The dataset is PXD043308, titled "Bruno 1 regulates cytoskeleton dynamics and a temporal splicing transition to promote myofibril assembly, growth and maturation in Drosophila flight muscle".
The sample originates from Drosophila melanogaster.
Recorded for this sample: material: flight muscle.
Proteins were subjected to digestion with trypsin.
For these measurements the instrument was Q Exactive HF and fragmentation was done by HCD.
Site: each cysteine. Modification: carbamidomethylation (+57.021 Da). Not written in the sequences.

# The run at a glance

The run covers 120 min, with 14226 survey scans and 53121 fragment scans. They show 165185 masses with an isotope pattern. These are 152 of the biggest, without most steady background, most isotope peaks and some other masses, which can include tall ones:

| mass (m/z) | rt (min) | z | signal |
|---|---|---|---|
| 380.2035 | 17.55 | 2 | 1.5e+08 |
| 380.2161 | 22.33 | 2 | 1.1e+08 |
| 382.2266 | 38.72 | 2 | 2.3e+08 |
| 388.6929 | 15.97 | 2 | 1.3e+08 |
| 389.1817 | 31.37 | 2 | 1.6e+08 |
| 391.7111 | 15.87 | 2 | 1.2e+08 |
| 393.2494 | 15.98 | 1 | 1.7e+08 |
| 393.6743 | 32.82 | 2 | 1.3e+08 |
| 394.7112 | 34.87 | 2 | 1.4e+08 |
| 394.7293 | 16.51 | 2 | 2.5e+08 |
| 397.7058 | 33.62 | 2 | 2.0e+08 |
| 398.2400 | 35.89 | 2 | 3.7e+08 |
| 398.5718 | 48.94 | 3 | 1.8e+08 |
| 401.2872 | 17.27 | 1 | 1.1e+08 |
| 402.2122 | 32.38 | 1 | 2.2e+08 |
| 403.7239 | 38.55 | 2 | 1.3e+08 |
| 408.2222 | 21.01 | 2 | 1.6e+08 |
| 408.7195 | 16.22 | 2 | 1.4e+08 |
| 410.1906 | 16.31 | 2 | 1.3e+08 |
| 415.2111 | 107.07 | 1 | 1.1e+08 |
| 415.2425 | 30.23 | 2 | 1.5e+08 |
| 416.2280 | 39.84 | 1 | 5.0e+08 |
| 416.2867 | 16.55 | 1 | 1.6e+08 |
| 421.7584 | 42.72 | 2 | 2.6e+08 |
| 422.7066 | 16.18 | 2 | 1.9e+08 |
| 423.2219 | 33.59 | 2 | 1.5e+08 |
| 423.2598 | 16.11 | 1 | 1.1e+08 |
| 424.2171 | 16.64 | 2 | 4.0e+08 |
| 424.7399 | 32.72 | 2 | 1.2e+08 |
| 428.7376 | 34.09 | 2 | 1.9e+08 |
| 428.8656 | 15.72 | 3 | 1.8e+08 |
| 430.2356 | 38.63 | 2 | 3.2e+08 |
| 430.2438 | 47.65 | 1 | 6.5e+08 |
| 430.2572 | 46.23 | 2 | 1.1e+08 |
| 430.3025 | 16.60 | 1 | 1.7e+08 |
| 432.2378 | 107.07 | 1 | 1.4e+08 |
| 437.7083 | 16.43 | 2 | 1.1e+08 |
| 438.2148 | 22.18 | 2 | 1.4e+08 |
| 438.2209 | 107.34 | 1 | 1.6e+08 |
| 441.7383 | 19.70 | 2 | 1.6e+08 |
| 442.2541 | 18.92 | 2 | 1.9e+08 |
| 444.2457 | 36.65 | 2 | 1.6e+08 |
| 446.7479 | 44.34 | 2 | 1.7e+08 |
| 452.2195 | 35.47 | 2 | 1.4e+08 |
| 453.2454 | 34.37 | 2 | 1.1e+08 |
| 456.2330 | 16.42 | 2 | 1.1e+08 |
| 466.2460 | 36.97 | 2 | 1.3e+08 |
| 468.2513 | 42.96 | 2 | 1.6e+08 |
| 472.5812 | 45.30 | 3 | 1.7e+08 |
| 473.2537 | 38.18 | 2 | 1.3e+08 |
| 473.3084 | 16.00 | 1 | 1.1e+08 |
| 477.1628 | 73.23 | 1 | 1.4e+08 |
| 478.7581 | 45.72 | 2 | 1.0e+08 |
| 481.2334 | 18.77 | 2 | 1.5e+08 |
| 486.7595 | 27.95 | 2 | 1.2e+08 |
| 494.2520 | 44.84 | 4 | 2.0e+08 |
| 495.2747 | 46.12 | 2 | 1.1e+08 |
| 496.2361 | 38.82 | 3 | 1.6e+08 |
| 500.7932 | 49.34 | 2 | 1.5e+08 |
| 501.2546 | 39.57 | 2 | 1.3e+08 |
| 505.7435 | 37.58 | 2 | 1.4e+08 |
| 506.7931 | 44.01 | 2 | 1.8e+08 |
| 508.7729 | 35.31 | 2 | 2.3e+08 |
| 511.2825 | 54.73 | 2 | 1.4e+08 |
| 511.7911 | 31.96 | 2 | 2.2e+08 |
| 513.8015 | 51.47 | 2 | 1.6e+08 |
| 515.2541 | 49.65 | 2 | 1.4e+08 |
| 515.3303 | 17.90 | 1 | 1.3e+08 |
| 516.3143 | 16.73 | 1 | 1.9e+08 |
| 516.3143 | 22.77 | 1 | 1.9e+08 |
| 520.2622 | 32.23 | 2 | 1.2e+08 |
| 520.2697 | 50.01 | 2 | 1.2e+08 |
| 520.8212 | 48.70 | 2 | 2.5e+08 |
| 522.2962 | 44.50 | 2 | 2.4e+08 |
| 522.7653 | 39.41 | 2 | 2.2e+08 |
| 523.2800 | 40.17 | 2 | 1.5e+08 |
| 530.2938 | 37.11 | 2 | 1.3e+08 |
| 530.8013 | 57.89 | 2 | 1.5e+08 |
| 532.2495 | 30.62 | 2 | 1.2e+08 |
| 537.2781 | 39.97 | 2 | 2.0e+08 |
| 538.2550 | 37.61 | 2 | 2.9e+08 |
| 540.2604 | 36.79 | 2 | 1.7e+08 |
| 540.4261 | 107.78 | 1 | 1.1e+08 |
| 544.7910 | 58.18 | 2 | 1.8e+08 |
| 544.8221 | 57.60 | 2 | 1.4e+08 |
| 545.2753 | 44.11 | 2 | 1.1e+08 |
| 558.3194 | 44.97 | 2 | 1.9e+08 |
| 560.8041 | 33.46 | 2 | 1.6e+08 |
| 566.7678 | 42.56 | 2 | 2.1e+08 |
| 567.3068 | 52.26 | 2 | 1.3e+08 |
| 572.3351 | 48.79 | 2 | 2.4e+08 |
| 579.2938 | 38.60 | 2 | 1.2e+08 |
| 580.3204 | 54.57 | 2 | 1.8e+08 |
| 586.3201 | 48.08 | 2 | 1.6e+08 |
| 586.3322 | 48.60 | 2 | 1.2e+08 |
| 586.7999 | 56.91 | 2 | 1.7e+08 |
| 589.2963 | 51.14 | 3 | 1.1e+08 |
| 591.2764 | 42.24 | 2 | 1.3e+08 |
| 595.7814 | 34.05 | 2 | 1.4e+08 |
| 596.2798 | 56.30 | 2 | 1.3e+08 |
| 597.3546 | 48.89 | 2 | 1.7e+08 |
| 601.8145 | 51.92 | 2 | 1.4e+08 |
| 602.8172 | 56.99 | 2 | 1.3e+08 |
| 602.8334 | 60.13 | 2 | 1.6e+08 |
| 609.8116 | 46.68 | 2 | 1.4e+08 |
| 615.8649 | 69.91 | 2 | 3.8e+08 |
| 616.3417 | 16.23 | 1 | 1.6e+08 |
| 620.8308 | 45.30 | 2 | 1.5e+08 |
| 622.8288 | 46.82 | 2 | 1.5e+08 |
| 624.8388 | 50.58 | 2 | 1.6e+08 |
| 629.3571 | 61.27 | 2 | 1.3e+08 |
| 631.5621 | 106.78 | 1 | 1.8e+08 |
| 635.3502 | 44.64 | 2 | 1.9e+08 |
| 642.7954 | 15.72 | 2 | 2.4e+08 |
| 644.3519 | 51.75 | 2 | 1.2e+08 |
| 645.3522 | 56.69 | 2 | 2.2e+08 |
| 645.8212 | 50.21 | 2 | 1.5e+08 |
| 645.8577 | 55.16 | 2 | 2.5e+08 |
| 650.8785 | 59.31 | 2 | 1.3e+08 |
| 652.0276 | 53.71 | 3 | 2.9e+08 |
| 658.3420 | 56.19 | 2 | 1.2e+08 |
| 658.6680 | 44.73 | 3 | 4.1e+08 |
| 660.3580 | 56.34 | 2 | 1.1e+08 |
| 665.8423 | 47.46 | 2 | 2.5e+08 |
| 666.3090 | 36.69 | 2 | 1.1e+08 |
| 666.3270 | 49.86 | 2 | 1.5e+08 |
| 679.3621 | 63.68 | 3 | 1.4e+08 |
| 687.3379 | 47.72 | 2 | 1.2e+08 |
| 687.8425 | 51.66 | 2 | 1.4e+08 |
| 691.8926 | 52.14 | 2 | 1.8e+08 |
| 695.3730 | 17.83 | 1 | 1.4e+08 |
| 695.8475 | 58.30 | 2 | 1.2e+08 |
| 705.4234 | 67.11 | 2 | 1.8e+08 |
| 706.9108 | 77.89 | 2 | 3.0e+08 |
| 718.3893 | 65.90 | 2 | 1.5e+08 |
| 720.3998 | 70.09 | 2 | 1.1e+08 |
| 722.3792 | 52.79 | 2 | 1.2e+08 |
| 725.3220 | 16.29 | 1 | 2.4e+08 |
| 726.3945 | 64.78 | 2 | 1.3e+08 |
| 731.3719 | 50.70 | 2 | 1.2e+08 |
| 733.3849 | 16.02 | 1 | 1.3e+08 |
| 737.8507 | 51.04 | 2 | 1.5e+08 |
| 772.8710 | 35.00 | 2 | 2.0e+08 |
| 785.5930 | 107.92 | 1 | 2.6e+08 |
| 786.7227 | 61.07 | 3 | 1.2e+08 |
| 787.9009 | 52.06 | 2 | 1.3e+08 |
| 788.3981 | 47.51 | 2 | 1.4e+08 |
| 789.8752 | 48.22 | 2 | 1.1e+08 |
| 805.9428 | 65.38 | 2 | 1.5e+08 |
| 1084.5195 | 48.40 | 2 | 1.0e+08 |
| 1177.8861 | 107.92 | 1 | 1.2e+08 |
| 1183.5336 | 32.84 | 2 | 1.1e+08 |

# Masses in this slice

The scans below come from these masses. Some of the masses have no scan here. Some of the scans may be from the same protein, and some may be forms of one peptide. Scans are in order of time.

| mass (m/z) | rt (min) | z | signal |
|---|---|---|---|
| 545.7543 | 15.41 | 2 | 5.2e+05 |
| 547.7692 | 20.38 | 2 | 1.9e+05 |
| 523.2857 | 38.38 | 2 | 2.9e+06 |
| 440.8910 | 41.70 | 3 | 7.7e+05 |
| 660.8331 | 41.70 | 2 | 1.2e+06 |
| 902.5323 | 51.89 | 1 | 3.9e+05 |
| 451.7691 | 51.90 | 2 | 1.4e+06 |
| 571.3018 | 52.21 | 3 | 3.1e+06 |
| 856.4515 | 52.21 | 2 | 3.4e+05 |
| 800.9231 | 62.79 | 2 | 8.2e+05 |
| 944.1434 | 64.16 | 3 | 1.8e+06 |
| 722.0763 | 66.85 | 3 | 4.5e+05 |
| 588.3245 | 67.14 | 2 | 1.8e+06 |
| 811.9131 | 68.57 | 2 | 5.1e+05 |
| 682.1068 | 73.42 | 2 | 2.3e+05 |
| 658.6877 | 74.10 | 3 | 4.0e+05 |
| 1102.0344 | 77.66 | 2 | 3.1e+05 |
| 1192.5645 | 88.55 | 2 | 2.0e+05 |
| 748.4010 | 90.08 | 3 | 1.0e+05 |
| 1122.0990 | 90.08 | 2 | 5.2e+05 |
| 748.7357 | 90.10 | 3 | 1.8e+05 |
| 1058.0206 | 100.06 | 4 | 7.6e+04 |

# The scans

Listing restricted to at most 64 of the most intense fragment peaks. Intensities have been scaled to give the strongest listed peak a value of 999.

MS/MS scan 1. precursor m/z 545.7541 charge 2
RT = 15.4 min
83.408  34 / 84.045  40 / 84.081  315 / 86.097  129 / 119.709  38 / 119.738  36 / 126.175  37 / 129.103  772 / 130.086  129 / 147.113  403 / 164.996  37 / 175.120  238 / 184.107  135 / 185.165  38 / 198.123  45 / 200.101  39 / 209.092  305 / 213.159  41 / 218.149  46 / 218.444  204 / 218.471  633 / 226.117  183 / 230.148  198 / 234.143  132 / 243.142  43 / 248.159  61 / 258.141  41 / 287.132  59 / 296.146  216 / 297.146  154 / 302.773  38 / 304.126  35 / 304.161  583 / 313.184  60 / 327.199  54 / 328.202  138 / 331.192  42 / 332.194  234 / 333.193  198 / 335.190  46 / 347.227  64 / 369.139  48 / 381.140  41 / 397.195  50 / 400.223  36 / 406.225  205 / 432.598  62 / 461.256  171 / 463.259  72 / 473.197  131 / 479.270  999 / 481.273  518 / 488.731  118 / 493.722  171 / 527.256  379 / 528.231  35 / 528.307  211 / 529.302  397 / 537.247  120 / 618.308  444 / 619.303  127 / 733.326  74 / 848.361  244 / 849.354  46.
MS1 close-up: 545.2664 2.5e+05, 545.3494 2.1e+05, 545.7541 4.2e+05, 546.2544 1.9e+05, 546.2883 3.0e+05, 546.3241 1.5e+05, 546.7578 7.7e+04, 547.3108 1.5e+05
Ranking:
- NKDDPDASTK, probability 0.99
Marked peaks: 129.103 y1-H2O | 618.308 y6 | 147.113 y1 | 84.081 immonium K-NH3 | 848.361 y8 | 406.225 y4 | 230.148 y2-H2O | 226.117 b2-NH3 | 473.197 b4 | 130.086 y1-NH3 | 537.247 precursor-NH3++ | 488.731 y9++ | 733.326 y7 | 248.159 y2 | 335.190 y3 | 243.142 b2

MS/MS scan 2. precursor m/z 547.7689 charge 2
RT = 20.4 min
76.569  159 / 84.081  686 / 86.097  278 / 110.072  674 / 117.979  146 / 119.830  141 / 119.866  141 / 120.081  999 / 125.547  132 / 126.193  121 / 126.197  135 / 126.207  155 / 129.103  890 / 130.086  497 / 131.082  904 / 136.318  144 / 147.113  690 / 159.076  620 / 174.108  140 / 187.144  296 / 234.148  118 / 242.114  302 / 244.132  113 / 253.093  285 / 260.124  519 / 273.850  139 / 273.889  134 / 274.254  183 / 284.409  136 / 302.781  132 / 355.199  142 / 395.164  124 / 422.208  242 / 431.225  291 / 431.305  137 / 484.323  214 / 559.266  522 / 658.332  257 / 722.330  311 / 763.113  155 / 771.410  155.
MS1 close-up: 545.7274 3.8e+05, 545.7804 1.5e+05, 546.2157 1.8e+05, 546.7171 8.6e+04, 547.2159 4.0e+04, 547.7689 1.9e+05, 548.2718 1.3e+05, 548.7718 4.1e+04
Ranking:
- SATLYHM[+15.9949]QK, probability 0.99
Marked peaks: 131.082 a2 | 129.103 y1-H2O | 147.113 y1 | 84.081 immonium K-NH3 | 110.072 immonium H | 159.076 b2 | 559.266 y4 | 260.124 b3 | 130.086 y1-NH3 | 722.330 y5 | 242.114 b3-H2O | 86.097 immonium L/I | 658.332 y5-CH4SO | 422.208 y3 | 771.410 y6-CH4SO | 355.199 b4-H2O

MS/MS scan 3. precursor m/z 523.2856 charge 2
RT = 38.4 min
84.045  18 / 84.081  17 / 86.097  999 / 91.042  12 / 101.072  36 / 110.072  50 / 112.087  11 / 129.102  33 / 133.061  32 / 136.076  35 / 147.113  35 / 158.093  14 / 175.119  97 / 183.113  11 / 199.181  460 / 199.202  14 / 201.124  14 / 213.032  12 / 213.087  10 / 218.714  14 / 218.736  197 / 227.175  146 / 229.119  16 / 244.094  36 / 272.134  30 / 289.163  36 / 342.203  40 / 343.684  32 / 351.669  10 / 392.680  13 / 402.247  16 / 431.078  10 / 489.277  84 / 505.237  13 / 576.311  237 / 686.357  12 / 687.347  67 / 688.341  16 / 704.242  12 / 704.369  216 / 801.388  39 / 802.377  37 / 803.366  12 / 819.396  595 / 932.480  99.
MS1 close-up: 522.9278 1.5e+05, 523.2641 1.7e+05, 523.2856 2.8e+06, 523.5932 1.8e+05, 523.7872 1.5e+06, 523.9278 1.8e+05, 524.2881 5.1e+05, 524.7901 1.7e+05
Ranking:
- ILDQSSINR, probability 0.99
Marked peaks: 86.097 immonium L/I | 819.396 y7 | 199.181 a2 | 576.311 y5 | 704.369 y6 | 227.175 b2 | 932.480 y8 | 175.119 y1 | 489.277 y4 | 687.347 y6-NH3 | 342.203 b3 | 801.388 y7-H2O | 802.377 y7-NH3 | 289.163 y2 | 101.072 immonium Q | 244.094 int(DQ) | 343.684 y6-H2O++ | 272.134 y2-NH3 | 84.045 immonium Q-NH3 | 402.247 y3 | 229.119 int(LD) | 158.093 y1-NH3 | 201.124 int(SI) | 686.357 y6-H2O | 112.087 immonium R-NH3 | 183.113 int(SI-H2O)

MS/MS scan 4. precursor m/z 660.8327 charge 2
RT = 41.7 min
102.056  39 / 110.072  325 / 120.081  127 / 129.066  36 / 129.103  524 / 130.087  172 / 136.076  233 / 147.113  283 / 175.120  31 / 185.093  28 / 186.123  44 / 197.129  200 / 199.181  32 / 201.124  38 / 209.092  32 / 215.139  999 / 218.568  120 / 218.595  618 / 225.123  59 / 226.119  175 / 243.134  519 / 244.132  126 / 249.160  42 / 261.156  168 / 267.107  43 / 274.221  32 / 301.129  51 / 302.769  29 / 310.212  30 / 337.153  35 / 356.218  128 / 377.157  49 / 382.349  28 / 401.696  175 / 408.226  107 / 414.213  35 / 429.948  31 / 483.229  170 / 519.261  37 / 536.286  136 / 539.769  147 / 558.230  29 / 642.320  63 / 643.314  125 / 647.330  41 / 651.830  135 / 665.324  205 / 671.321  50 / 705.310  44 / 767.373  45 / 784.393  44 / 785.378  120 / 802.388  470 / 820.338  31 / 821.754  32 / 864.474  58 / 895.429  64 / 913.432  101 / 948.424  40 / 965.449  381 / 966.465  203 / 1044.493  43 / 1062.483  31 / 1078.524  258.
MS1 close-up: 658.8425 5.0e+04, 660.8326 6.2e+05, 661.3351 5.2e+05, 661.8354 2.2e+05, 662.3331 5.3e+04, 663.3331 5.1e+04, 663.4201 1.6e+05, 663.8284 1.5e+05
Ranking:
- EIIYHEQFNK, probability 0.99
Marked peaks: 215.139 a2 | 129.103 y1-H2O | 243.134 b2 | 802.388 y6 | 965.449 y7 | 110.072 immonium H | 147.113 y1 | 1078.524 y8 | 136.076 immonium Y | 665.324 y5 | 401.696 y6++ | 130.087 y1-NH3 | 483.229 y7++ | 261.156 y2 | 539.769 y8++ | 536.286 y4 | 651.830 precursor-H2O++ | 356.218 b3 | 120.081 immonium F | 244.132 y2-NH3 | 785.378 b6 | 408.226 y3 | 913.432 b7 | 895.429 b7-H2O | 225.123 b2-H2O | 301.129 int(YH) | 767.373 b6-H2O | 267.107 int(HE) | 948.424 y7-NH3 | 102.056 a1 | 519.261 y4-NH3 | 414.213 int(IYH) | 558.230 int(YHEQ)

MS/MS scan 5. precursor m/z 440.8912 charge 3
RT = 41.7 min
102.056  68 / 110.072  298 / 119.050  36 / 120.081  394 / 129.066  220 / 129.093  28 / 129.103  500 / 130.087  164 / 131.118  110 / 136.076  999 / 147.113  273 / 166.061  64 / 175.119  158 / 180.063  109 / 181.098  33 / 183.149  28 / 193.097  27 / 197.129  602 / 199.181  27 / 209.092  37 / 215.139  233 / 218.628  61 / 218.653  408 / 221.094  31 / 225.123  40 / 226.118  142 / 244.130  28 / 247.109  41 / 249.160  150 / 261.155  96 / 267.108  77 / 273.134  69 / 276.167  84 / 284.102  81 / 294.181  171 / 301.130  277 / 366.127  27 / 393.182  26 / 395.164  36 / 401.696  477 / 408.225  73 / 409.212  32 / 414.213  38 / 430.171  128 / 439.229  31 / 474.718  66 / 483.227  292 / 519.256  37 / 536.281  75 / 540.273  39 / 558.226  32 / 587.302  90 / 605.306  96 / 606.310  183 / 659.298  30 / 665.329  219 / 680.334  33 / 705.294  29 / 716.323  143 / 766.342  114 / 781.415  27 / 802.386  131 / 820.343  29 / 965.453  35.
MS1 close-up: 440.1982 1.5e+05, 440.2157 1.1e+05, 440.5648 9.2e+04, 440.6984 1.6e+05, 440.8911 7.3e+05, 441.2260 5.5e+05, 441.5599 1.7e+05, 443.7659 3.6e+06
The same neutral mass as scan 4, at another charge and at about the same time. The peaks in common include that scan's y2, y3, y4, y5, y6, y6++, y7 and y7++.
Ranking:
- EIIYHEQFNK, probability 0.99
Marked peaks: 136.076 immonium Y | 129.103 y1-H2O | 401.696 y6++ | 120.081 immonium F | 110.072 immonium H | 483.227 y7++ | 301.130 int(YH) | 147.113 y1 | 215.139 a2 | 665.329 y5 | 130.087 y1-NH3 | 802.386 y6 | 430.171 int(YHE) | 261.155 y2 | 587.302 y9-H2O++ | 267.108 int(HE) | 536.281 y4 | 408.225 y3 | 273.134 int(YH-CO) | 102.056 a1 | 474.718 y7-NH3++ | 225.123 b2-H2O | 414.213 int(IYH) | 519.256 y4-NH3 | 965.453 y7 | 244.130 y2-NH3 | 393.182 y6-NH3++

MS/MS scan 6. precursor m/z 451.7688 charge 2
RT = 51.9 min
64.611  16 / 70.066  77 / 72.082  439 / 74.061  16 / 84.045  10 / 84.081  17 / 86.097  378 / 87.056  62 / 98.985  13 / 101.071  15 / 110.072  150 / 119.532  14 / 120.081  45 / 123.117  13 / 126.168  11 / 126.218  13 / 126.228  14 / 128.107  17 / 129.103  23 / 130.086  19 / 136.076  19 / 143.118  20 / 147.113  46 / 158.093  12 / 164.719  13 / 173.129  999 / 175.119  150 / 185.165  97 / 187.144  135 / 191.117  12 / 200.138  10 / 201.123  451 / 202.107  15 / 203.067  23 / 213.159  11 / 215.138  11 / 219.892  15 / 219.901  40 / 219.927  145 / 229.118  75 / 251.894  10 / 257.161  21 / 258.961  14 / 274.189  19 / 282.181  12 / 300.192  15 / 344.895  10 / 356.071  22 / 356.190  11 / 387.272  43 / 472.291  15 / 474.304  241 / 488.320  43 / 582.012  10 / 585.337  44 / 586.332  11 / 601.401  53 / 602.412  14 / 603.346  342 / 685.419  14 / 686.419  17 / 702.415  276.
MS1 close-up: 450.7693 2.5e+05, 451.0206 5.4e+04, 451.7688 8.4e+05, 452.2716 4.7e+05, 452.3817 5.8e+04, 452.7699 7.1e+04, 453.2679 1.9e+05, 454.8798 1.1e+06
Ranking:
- SLVESLVR, probability 0.99
Marked peaks: 173.129 a2 | 201.123 b2 | 72.082 immonium V | 86.097 immonium L/I | 603.346 y5 | 702.415 y6 | 474.304 y4 | 175.119 y1 | 185.165 int(LV-CO) | 229.118 int(VE) | 585.337 y5-H2O | 387.272 y3 | 257.161 y2-NH3 | 274.189 y2 | 300.192 b3 | 282.181 b3-H2O | 158.093 y1-NH3 | 213.159 int(LV) | 84.045 immonium E-H2O

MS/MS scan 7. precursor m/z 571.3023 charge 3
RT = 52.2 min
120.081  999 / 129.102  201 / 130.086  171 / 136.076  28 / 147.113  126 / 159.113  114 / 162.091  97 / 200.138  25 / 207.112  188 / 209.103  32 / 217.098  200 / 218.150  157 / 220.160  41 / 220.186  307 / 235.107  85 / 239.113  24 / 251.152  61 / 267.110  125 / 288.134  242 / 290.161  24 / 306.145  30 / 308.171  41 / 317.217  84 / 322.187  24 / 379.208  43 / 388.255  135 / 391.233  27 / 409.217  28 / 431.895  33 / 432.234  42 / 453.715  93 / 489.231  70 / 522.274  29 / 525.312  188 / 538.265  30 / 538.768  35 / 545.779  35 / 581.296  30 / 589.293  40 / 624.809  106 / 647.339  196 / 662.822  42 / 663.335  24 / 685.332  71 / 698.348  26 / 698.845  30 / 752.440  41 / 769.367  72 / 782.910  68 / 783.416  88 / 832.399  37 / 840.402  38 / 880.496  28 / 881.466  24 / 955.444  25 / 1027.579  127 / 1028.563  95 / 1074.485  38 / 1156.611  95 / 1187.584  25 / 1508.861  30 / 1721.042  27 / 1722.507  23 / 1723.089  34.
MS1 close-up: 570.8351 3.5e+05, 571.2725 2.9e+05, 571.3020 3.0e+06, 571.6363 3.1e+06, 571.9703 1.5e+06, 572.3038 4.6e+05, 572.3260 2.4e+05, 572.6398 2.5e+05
Ranking:
- FSAIHEFQNLHAVAK, probability 0.99
Marked peaks: 120.081 immonium F | 288.134 b3-H2O | 129.102 y1-H2O | 217.098 b2-H2O | 647.339 y11++ | 525.312 y5 | 207.112 a2 | 130.086 y1-NH3 | 218.150 y2 | 388.255 y4 | 1027.579 y9 | 147.113 y1 | 267.110 int(HE) | 159.113 y3++ | 1156.611 y10 | 783.416 y14++ M+1 | 235.107 b2 | 317.217 y3 | 685.332 b6 | 782.910 y14++ | 251.152 int(IH) | 379.208 int(HAVA) | 662.822 b11++ | 432.234 y8-NH3++ | 308.171 int(HAV) | 752.440 y7 | 1074.485 b9 | 832.399 b7 | 209.103 int(HA) | 698.845 b12++ M+1 | 306.145 b3 | 880.496 y8 | 409.217 int(SAIH) | 698.348 b12++ | 1187.584 b10 | 200.138 y2-H2O | 322.187 int(AIH) | 239.113 int(HE-CO)

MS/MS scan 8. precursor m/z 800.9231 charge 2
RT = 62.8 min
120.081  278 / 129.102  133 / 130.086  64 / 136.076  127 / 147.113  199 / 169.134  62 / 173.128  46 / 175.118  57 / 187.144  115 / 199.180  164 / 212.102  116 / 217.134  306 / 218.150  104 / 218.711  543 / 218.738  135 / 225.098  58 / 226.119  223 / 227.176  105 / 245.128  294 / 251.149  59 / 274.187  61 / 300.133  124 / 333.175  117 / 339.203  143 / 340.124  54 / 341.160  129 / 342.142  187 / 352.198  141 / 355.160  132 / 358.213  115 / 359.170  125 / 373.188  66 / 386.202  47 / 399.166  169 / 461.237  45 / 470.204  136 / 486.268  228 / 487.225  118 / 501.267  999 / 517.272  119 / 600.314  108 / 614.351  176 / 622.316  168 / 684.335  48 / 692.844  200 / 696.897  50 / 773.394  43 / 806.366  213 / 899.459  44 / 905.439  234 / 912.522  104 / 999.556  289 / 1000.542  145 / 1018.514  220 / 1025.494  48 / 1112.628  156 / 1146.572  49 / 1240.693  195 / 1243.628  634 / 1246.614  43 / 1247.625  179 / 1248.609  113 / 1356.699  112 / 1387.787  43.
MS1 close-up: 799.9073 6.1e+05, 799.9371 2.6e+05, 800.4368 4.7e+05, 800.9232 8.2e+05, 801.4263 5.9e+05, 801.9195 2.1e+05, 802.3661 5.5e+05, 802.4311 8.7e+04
Ranking:
- FPLPQLVSSDNEVR, probability 0.99
Marked peaks: 1243.628 y11 | 217.134 a2 | 245.128 b2 | 120.081 immonium F | 905.439 y8 | 1018.514 y9 | 806.366 y7 | 622.316 y11++ | 339.203 int(LPQ) | 517.272 y4 | 358.213 b3 | 1356.699 y12 | 274.187 y2 | 175.118 y1 | 1146.572 y10 | 386.202 y3-NH3

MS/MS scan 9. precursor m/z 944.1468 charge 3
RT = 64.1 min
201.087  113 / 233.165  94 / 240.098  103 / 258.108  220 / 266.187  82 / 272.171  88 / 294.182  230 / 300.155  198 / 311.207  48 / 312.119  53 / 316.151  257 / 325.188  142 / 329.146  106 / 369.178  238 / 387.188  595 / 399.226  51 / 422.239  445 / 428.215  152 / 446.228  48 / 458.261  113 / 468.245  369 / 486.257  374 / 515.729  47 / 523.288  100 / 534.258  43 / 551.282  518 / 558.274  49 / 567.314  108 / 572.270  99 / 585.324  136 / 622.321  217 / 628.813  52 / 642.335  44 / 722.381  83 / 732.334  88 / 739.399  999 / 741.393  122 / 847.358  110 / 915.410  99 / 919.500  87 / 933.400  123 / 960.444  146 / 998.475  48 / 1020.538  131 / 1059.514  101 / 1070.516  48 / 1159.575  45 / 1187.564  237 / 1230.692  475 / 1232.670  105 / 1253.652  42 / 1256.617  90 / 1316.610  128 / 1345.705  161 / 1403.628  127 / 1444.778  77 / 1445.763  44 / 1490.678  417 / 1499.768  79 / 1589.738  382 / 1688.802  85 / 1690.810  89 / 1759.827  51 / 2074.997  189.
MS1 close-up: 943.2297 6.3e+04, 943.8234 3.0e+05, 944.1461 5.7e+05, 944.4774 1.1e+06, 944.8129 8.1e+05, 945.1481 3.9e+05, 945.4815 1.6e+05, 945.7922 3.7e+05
Ranking:
- GEHHYHTAPIIQ[+0.9840]VDPLTQEFVQLR selected as M+1, probability 0.75
- GEHHYHTAPIIQVDPLTQEFVQLR selected as M+2, probability 0.15
Either deamidation, or the instrument picked a heavier isotope.
Marked peaks for the first candidate: 1230.692 y10 | 1345.705 y11 | 1020.538 y8 | 933.400 b8 | 567.314 y9++ | 572.270 b10++ | 1256.617 b11 | 919.500 y7 | 1444.778 y12 | 628.813 b11++ | 515.729 b9++ | 1253.652 y21++

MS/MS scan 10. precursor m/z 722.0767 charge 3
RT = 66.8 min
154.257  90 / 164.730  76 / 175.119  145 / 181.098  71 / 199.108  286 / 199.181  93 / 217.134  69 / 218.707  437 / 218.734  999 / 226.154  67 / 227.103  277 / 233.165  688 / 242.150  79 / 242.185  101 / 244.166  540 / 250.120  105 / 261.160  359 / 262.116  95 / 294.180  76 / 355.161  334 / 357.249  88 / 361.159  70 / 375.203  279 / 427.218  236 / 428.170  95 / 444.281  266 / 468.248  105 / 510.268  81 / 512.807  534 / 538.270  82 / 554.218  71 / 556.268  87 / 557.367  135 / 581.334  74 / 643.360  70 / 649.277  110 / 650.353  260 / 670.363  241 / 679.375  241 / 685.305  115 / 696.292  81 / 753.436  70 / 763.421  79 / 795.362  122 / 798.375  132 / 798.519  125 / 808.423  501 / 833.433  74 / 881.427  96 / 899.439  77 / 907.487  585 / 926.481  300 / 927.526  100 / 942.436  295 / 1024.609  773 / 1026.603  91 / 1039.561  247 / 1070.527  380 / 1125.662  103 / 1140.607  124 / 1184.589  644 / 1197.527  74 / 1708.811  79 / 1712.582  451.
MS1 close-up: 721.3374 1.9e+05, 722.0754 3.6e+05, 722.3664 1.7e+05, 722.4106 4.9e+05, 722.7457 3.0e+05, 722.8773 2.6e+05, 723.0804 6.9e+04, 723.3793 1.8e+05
Ranking:
- LKPTIDEELTPEQLISLPK, probability 0.99
Marked peaks: 1024.609 y9 | 244.166 y2 | 512.807 y9++ | 355.161 int(PEQ) | 926.481 b8 | 444.281 y4 | 1039.561 b9 | 427.218 int(PTID) | 557.367 y5 | 798.519 y7 | 1140.607 b10 | 685.305 int(PTIDEE) | 468.248 int(PEQL) | 1125.662 y10 | 242.185 b2 | 357.249 y3 | 581.334 int(PEQLI) | 226.154 y2-H2O
Probably co-isolated: LFNYVEYEVLR (2+, m/z 722.88): 175.119 y1 | 261.160 b2 | 375.203 b3 | 538.270 b4 | 679.375 y5 | 808.423 y6 | 907.487 y7 | 1184.589 y9

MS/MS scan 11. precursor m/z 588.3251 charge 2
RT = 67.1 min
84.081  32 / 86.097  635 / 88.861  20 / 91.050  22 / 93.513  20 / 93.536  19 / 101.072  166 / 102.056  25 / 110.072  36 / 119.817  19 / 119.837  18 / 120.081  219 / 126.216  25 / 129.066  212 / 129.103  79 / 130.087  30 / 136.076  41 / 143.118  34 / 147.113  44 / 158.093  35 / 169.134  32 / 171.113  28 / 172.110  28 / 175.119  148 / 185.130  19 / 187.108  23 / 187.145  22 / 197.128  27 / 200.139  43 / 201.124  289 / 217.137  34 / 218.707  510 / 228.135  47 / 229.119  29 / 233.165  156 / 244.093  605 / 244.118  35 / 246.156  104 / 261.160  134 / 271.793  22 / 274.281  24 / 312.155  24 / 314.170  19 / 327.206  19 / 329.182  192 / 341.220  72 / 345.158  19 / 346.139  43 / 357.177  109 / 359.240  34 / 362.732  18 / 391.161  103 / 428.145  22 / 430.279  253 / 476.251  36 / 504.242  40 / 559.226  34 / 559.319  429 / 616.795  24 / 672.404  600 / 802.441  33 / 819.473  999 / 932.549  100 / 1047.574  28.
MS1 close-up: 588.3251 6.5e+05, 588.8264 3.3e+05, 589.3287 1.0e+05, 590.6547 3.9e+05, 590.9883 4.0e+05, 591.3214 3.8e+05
Ranking:
- GADIFIEALAR, probability 0.99
Marked peaks: 819.473 y7 | 86.097 immonium L/I | 244.093 b3 | 672.404 y6 | 559.319 y5 | 201.124 int(DI-CO) | 430.279 y4 | 120.081 immonium F | 129.066 b2 | 329.182 a4 | 101.072 a2 | 233.165 int(IF-CO) | 175.119 y1 | 261.160 int(IF) | 357.177 b4 | 246.156 y2 | 932.549 y8 | 504.242 b5 | 476.251 a5 | 158.093 y1-NH3 | 359.240 y3 | 802.441 y7-NH3 | 229.119 int(DI) | 1047.574 y9 | 102.056 immonium E | 185.130 int(AL) | 314.170 int(IEA)

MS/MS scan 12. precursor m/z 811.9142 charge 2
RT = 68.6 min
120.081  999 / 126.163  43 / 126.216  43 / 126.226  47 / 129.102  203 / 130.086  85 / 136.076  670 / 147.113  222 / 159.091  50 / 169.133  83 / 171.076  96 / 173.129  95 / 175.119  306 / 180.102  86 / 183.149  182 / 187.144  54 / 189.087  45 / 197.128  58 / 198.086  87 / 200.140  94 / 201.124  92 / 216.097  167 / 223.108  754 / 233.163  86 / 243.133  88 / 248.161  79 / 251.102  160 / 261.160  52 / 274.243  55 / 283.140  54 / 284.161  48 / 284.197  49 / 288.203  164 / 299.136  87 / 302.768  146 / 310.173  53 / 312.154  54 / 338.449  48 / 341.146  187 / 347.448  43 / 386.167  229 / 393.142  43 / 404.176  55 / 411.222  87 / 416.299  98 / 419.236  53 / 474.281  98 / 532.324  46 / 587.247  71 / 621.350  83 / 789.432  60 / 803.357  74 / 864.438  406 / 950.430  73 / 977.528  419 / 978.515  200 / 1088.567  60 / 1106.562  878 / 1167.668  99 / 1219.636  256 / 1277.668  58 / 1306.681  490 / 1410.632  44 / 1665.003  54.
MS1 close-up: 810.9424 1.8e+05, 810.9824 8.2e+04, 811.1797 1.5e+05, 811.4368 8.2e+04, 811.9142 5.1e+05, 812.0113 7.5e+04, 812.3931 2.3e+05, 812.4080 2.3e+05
Ranking:
- TSQSIEINEFWLR, probability 0.99
Marked peaks: 120.081 immonium F | 1106.562 y8 | 1306.681 y10 | 977.528 y7 | 864.438 y6 | 175.119 y1 | 1219.636 y9 | 386.167 b4-H2O | 216.097 int(SQ) | 288.203 y2 | 474.281 y3 | 171.076 b2-H2O | 173.129 int(SI-CO) | 201.124 int(SI) | 243.133 int(IE) | 198.086 int(SQ-H2O) | 299.136 b3-H2O | 621.350 y4 | 1088.567 y8-H2O | 404.176 b4 | 159.091 immonium W | 189.087 b2

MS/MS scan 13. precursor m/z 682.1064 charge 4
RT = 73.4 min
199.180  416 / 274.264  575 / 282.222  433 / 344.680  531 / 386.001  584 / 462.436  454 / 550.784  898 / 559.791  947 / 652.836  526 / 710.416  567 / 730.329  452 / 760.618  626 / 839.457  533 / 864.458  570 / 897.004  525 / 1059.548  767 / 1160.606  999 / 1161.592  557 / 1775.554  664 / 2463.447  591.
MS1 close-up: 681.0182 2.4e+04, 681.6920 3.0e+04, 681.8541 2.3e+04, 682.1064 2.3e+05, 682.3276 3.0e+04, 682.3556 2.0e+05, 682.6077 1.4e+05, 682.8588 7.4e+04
Ranking:
- GATHLAHVFTTVSEITGYEAEHLLK selected as M+1, probability 0.60
Marked peaks: 1160.606 y10 | 559.791 b11-H2O++ | 1059.548 y9 | 710.416 y6 | 839.457 y7 | 344.680 b7++ | 652.836 b13-H2O++

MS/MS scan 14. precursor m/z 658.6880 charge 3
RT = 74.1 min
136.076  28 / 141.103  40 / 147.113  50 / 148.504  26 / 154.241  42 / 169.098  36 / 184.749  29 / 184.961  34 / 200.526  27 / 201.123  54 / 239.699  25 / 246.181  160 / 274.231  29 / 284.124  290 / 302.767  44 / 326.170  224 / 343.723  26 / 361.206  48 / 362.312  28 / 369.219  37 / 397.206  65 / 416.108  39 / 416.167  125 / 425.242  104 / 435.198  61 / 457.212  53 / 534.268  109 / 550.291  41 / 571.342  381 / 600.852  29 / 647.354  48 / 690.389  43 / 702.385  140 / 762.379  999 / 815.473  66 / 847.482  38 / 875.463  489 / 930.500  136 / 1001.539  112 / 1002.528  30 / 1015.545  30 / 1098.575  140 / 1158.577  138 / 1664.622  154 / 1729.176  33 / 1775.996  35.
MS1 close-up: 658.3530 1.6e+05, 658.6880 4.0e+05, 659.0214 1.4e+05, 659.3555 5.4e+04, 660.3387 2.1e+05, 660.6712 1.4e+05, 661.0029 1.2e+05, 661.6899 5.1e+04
Ranking:
- RYDVLDLPADIMPLDVK selected as M+1, probability 0.99
Marked peaks: 762.379 b6 | 875.463 b7 | 571.342 y5 | 284.124 int(PAD) | 326.170 int(DLP) | 246.181 y2 | 1098.575 y10 | 702.385 y6 | 1158.577 b10 | 930.500 y8 | 1001.539 y9 | 534.268 b4 | 425.242 int(PLDV) | 815.473 y7 | 397.206 int(DLPA) | 435.198 b3 | 457.212 int(DIMP) | 147.113 y1 | 647.354 b5 | 361.206 y3 | 141.103 int(PA-CO) | 169.098 int(PA) | 136.076 immonium Y

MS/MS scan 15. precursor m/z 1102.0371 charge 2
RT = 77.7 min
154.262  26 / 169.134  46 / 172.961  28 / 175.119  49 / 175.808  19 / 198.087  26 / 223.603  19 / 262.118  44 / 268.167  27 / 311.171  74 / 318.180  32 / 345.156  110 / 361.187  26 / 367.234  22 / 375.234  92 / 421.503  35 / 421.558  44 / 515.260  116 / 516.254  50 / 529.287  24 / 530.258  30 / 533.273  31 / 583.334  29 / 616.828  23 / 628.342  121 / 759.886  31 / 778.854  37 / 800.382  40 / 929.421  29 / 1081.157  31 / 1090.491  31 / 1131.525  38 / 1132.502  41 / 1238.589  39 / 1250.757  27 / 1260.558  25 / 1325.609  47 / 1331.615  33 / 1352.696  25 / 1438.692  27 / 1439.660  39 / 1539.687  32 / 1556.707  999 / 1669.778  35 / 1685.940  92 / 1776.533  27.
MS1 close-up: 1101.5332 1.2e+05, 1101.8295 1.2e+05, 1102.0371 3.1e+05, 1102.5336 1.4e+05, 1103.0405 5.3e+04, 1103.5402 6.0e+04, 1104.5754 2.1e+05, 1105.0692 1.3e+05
Ranking:
- AVFNTIPQAEMAEFYDSLR selected as M+1, probability 0.99
Marked peaks: 1556.707 y13 | 628.342 b6-H2O | 515.260 b5-H2O | 375.234 y3 | 516.254 b5-NH3 | 175.119 y1 | 262.118 int(FN) | 800.382 y6 | 1131.525 y9 | 778.854 y13++ | 1669.778 y14 | 1331.615 y11 | 318.180 b3 | 1539.687 y13-NH3 | 533.273 b5 | 929.421 y7 | 361.187 int(VFN) | 1260.558 y10

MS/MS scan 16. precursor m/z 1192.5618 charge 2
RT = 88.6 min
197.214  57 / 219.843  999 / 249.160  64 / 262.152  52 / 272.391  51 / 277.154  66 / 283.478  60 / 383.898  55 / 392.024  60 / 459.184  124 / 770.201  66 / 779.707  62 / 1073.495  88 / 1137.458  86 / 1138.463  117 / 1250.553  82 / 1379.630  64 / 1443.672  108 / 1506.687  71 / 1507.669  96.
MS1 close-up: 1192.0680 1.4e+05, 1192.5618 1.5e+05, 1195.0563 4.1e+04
Ranking:
- YIGLENSVQQLSSFMM[+15.9949]EFSR selected as M+2, probability 0.45
- YIGLENSVQQLSSFM[+15.9949]MEFSR selected as M+2, probability 0.40
Same sequence; the site is what is uncertain.
Marked peaks for the first candidate: 1138.463 y9 M+1 | 1137.458 y9 | 1250.553 y10 | 1506.687 y12 | 277.154 b2 | 249.160 a2 | 262.152 y2

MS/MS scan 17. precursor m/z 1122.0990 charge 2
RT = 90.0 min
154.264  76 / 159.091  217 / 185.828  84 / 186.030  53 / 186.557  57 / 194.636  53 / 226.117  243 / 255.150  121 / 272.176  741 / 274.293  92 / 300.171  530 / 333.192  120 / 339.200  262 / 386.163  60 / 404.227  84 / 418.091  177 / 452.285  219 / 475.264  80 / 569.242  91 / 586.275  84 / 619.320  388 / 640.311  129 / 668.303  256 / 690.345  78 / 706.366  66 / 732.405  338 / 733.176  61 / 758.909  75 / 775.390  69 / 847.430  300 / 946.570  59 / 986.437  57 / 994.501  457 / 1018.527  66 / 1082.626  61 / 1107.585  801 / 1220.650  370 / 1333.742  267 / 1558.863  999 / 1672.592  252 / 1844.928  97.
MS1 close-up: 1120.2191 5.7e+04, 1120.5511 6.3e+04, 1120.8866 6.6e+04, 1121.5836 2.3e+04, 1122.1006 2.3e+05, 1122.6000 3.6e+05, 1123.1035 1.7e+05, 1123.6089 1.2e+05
Ranking:
- WLVDGNPQLILFDIGSAAWK, probability 0.99
Marked peaks: 1558.863 y14 | 1107.585 y10 | 272.176 a2 | 300.171 b2 | 994.501 y9 | 619.320 y6 | 732.405 y7 | 847.430 y8 | 1333.742 y12 | 339.200 int(PQL) | 668.303 b6-NH3 | 226.117 int(PQ) | 452.285 int(PQLI) | 159.091 immonium W | 333.192 y2 | 404.227 y3 | 475.264 y4

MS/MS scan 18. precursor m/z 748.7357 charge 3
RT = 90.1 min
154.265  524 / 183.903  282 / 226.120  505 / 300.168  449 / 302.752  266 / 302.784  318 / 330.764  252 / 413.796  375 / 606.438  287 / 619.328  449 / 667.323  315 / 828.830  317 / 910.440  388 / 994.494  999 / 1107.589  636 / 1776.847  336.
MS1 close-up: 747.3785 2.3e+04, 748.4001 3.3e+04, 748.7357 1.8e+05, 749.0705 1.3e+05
Ranking:
- WLVDGNPQLILFDIGSAAWK selected as M+1, probability 0.90
Marked peaks: 994.494 y9 | 1107.589 y10 | 226.120 int(PQ) | 619.328 y6 | 300.168 b2 | 910.440 b8 | 667.323 b6-H2O

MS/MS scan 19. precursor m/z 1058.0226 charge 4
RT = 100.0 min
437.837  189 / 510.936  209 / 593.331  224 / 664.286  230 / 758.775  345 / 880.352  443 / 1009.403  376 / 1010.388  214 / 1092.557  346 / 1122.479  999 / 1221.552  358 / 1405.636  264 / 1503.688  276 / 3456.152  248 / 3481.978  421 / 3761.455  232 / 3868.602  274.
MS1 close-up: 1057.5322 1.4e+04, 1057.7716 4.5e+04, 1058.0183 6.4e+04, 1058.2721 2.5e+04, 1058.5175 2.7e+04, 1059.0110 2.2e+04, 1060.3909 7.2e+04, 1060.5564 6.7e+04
Ranking: not identified

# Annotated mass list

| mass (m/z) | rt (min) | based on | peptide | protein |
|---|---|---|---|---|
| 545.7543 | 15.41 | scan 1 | NKDDPDASTK | shv |
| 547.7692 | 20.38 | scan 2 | SATLYHM[+15.9949]QK | Smyd4-3 |
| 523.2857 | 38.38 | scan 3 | ILDQSSINR | shv |
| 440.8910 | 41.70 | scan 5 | EIIYHEQFNK | Sph35 |
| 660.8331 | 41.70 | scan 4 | EIIYHEQFNK | Sph35 |
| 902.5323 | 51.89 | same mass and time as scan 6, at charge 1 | SLVESLVR | Trimethyllysine dioxygenase, mitochondrial (Q4V6C2) |
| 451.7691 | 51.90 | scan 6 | SLVESLVR | Trimethyllysine dioxygenase, mitochondrial (Q4V6C2) |
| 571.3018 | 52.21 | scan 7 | FSAIHEFQNLHAVAK | Glys |
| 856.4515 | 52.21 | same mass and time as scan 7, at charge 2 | FSAIHEFQNLHAVAK | Glys |
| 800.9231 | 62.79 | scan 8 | FPLPQLVSSDNEVR | Trimethyllysine dioxygenase, mitochondrial (Q4V6C2) |
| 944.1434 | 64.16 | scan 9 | GEHHYHTAPIIQ[+0.9840]VDPLTQEFVQLR selected as M+1 (uncertain) | Trimethyllysine dioxygenase, mitochondrial (Q4V6C2) |
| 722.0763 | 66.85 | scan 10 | LKPTIDEELTPEQLISLPK | Smyd4-3 |
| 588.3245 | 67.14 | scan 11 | GADIFIEALAR | Glys |
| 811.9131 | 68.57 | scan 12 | TSQSIEINEFWLR | Trimethyllysine dioxygenase, mitochondrial (Q4V6C2) |
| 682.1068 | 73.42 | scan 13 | GATHLAHVFTTVSEITGYEAEHLLK selected as M+1 (uncertain) | Glys, if the peptide is right |
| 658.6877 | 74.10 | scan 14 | RYDVLDLPADIMPLDVK selected as M+1 | Trimethyllysine dioxygenase, mitochondrial (Q4V6C2) |
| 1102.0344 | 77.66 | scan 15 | AVFNTIPQAEMAEFYDSLR selected as M+1 | Trimethyllysine dioxygenase, mitochondrial (Q4V6C2) |
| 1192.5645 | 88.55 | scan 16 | YIGLENSVQQLSSFMM[+15.9949]EFSR selected as M+2 (site uncertain) | Glys |
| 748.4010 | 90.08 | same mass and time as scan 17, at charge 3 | WLVDGNPQLILFDIGSAAWK | Glys |
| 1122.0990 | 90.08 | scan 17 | WLVDGNPQLILFDIGSAAWK | Glys |
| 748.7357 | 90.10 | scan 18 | WLVDGNPQLILFDIGSAAWK selected as M+1 | Glys |
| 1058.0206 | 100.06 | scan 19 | unlabelled | - |

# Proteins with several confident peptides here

- Scans 1 and 3: 2 peptides of DnaJ homolog shv (shv, Q9VPQ2). These scans cover residues 57-66 and 341-349 of its 354 residues.
- Scans 2 and 10: 2 peptides of SET and MYND domain containing, class 4, member 3 (Smyd4-3, A1Z8L3). These scans cover residues 120-128 and 356-374 of its 660 residues.
- Scans 6, 8, 9, 12, 14 and 15: 6 peptides of Trimethyllysine dioxygenase, mitochondrial (CG4335, Q4V6C2). These scans cover residues 11-23, 40-56, 114-135, 254-277 and 284-302 of its 366 residues.
- Scans 7, 11, 16, 17 and 18: 4 peptides of Glycogen [starch] synthase (Glys, Q9VFC8). These scans cover residues 129-148, 318-332, 369-379 and 588-607 of its 709 residues. Scan 13 may belong here too.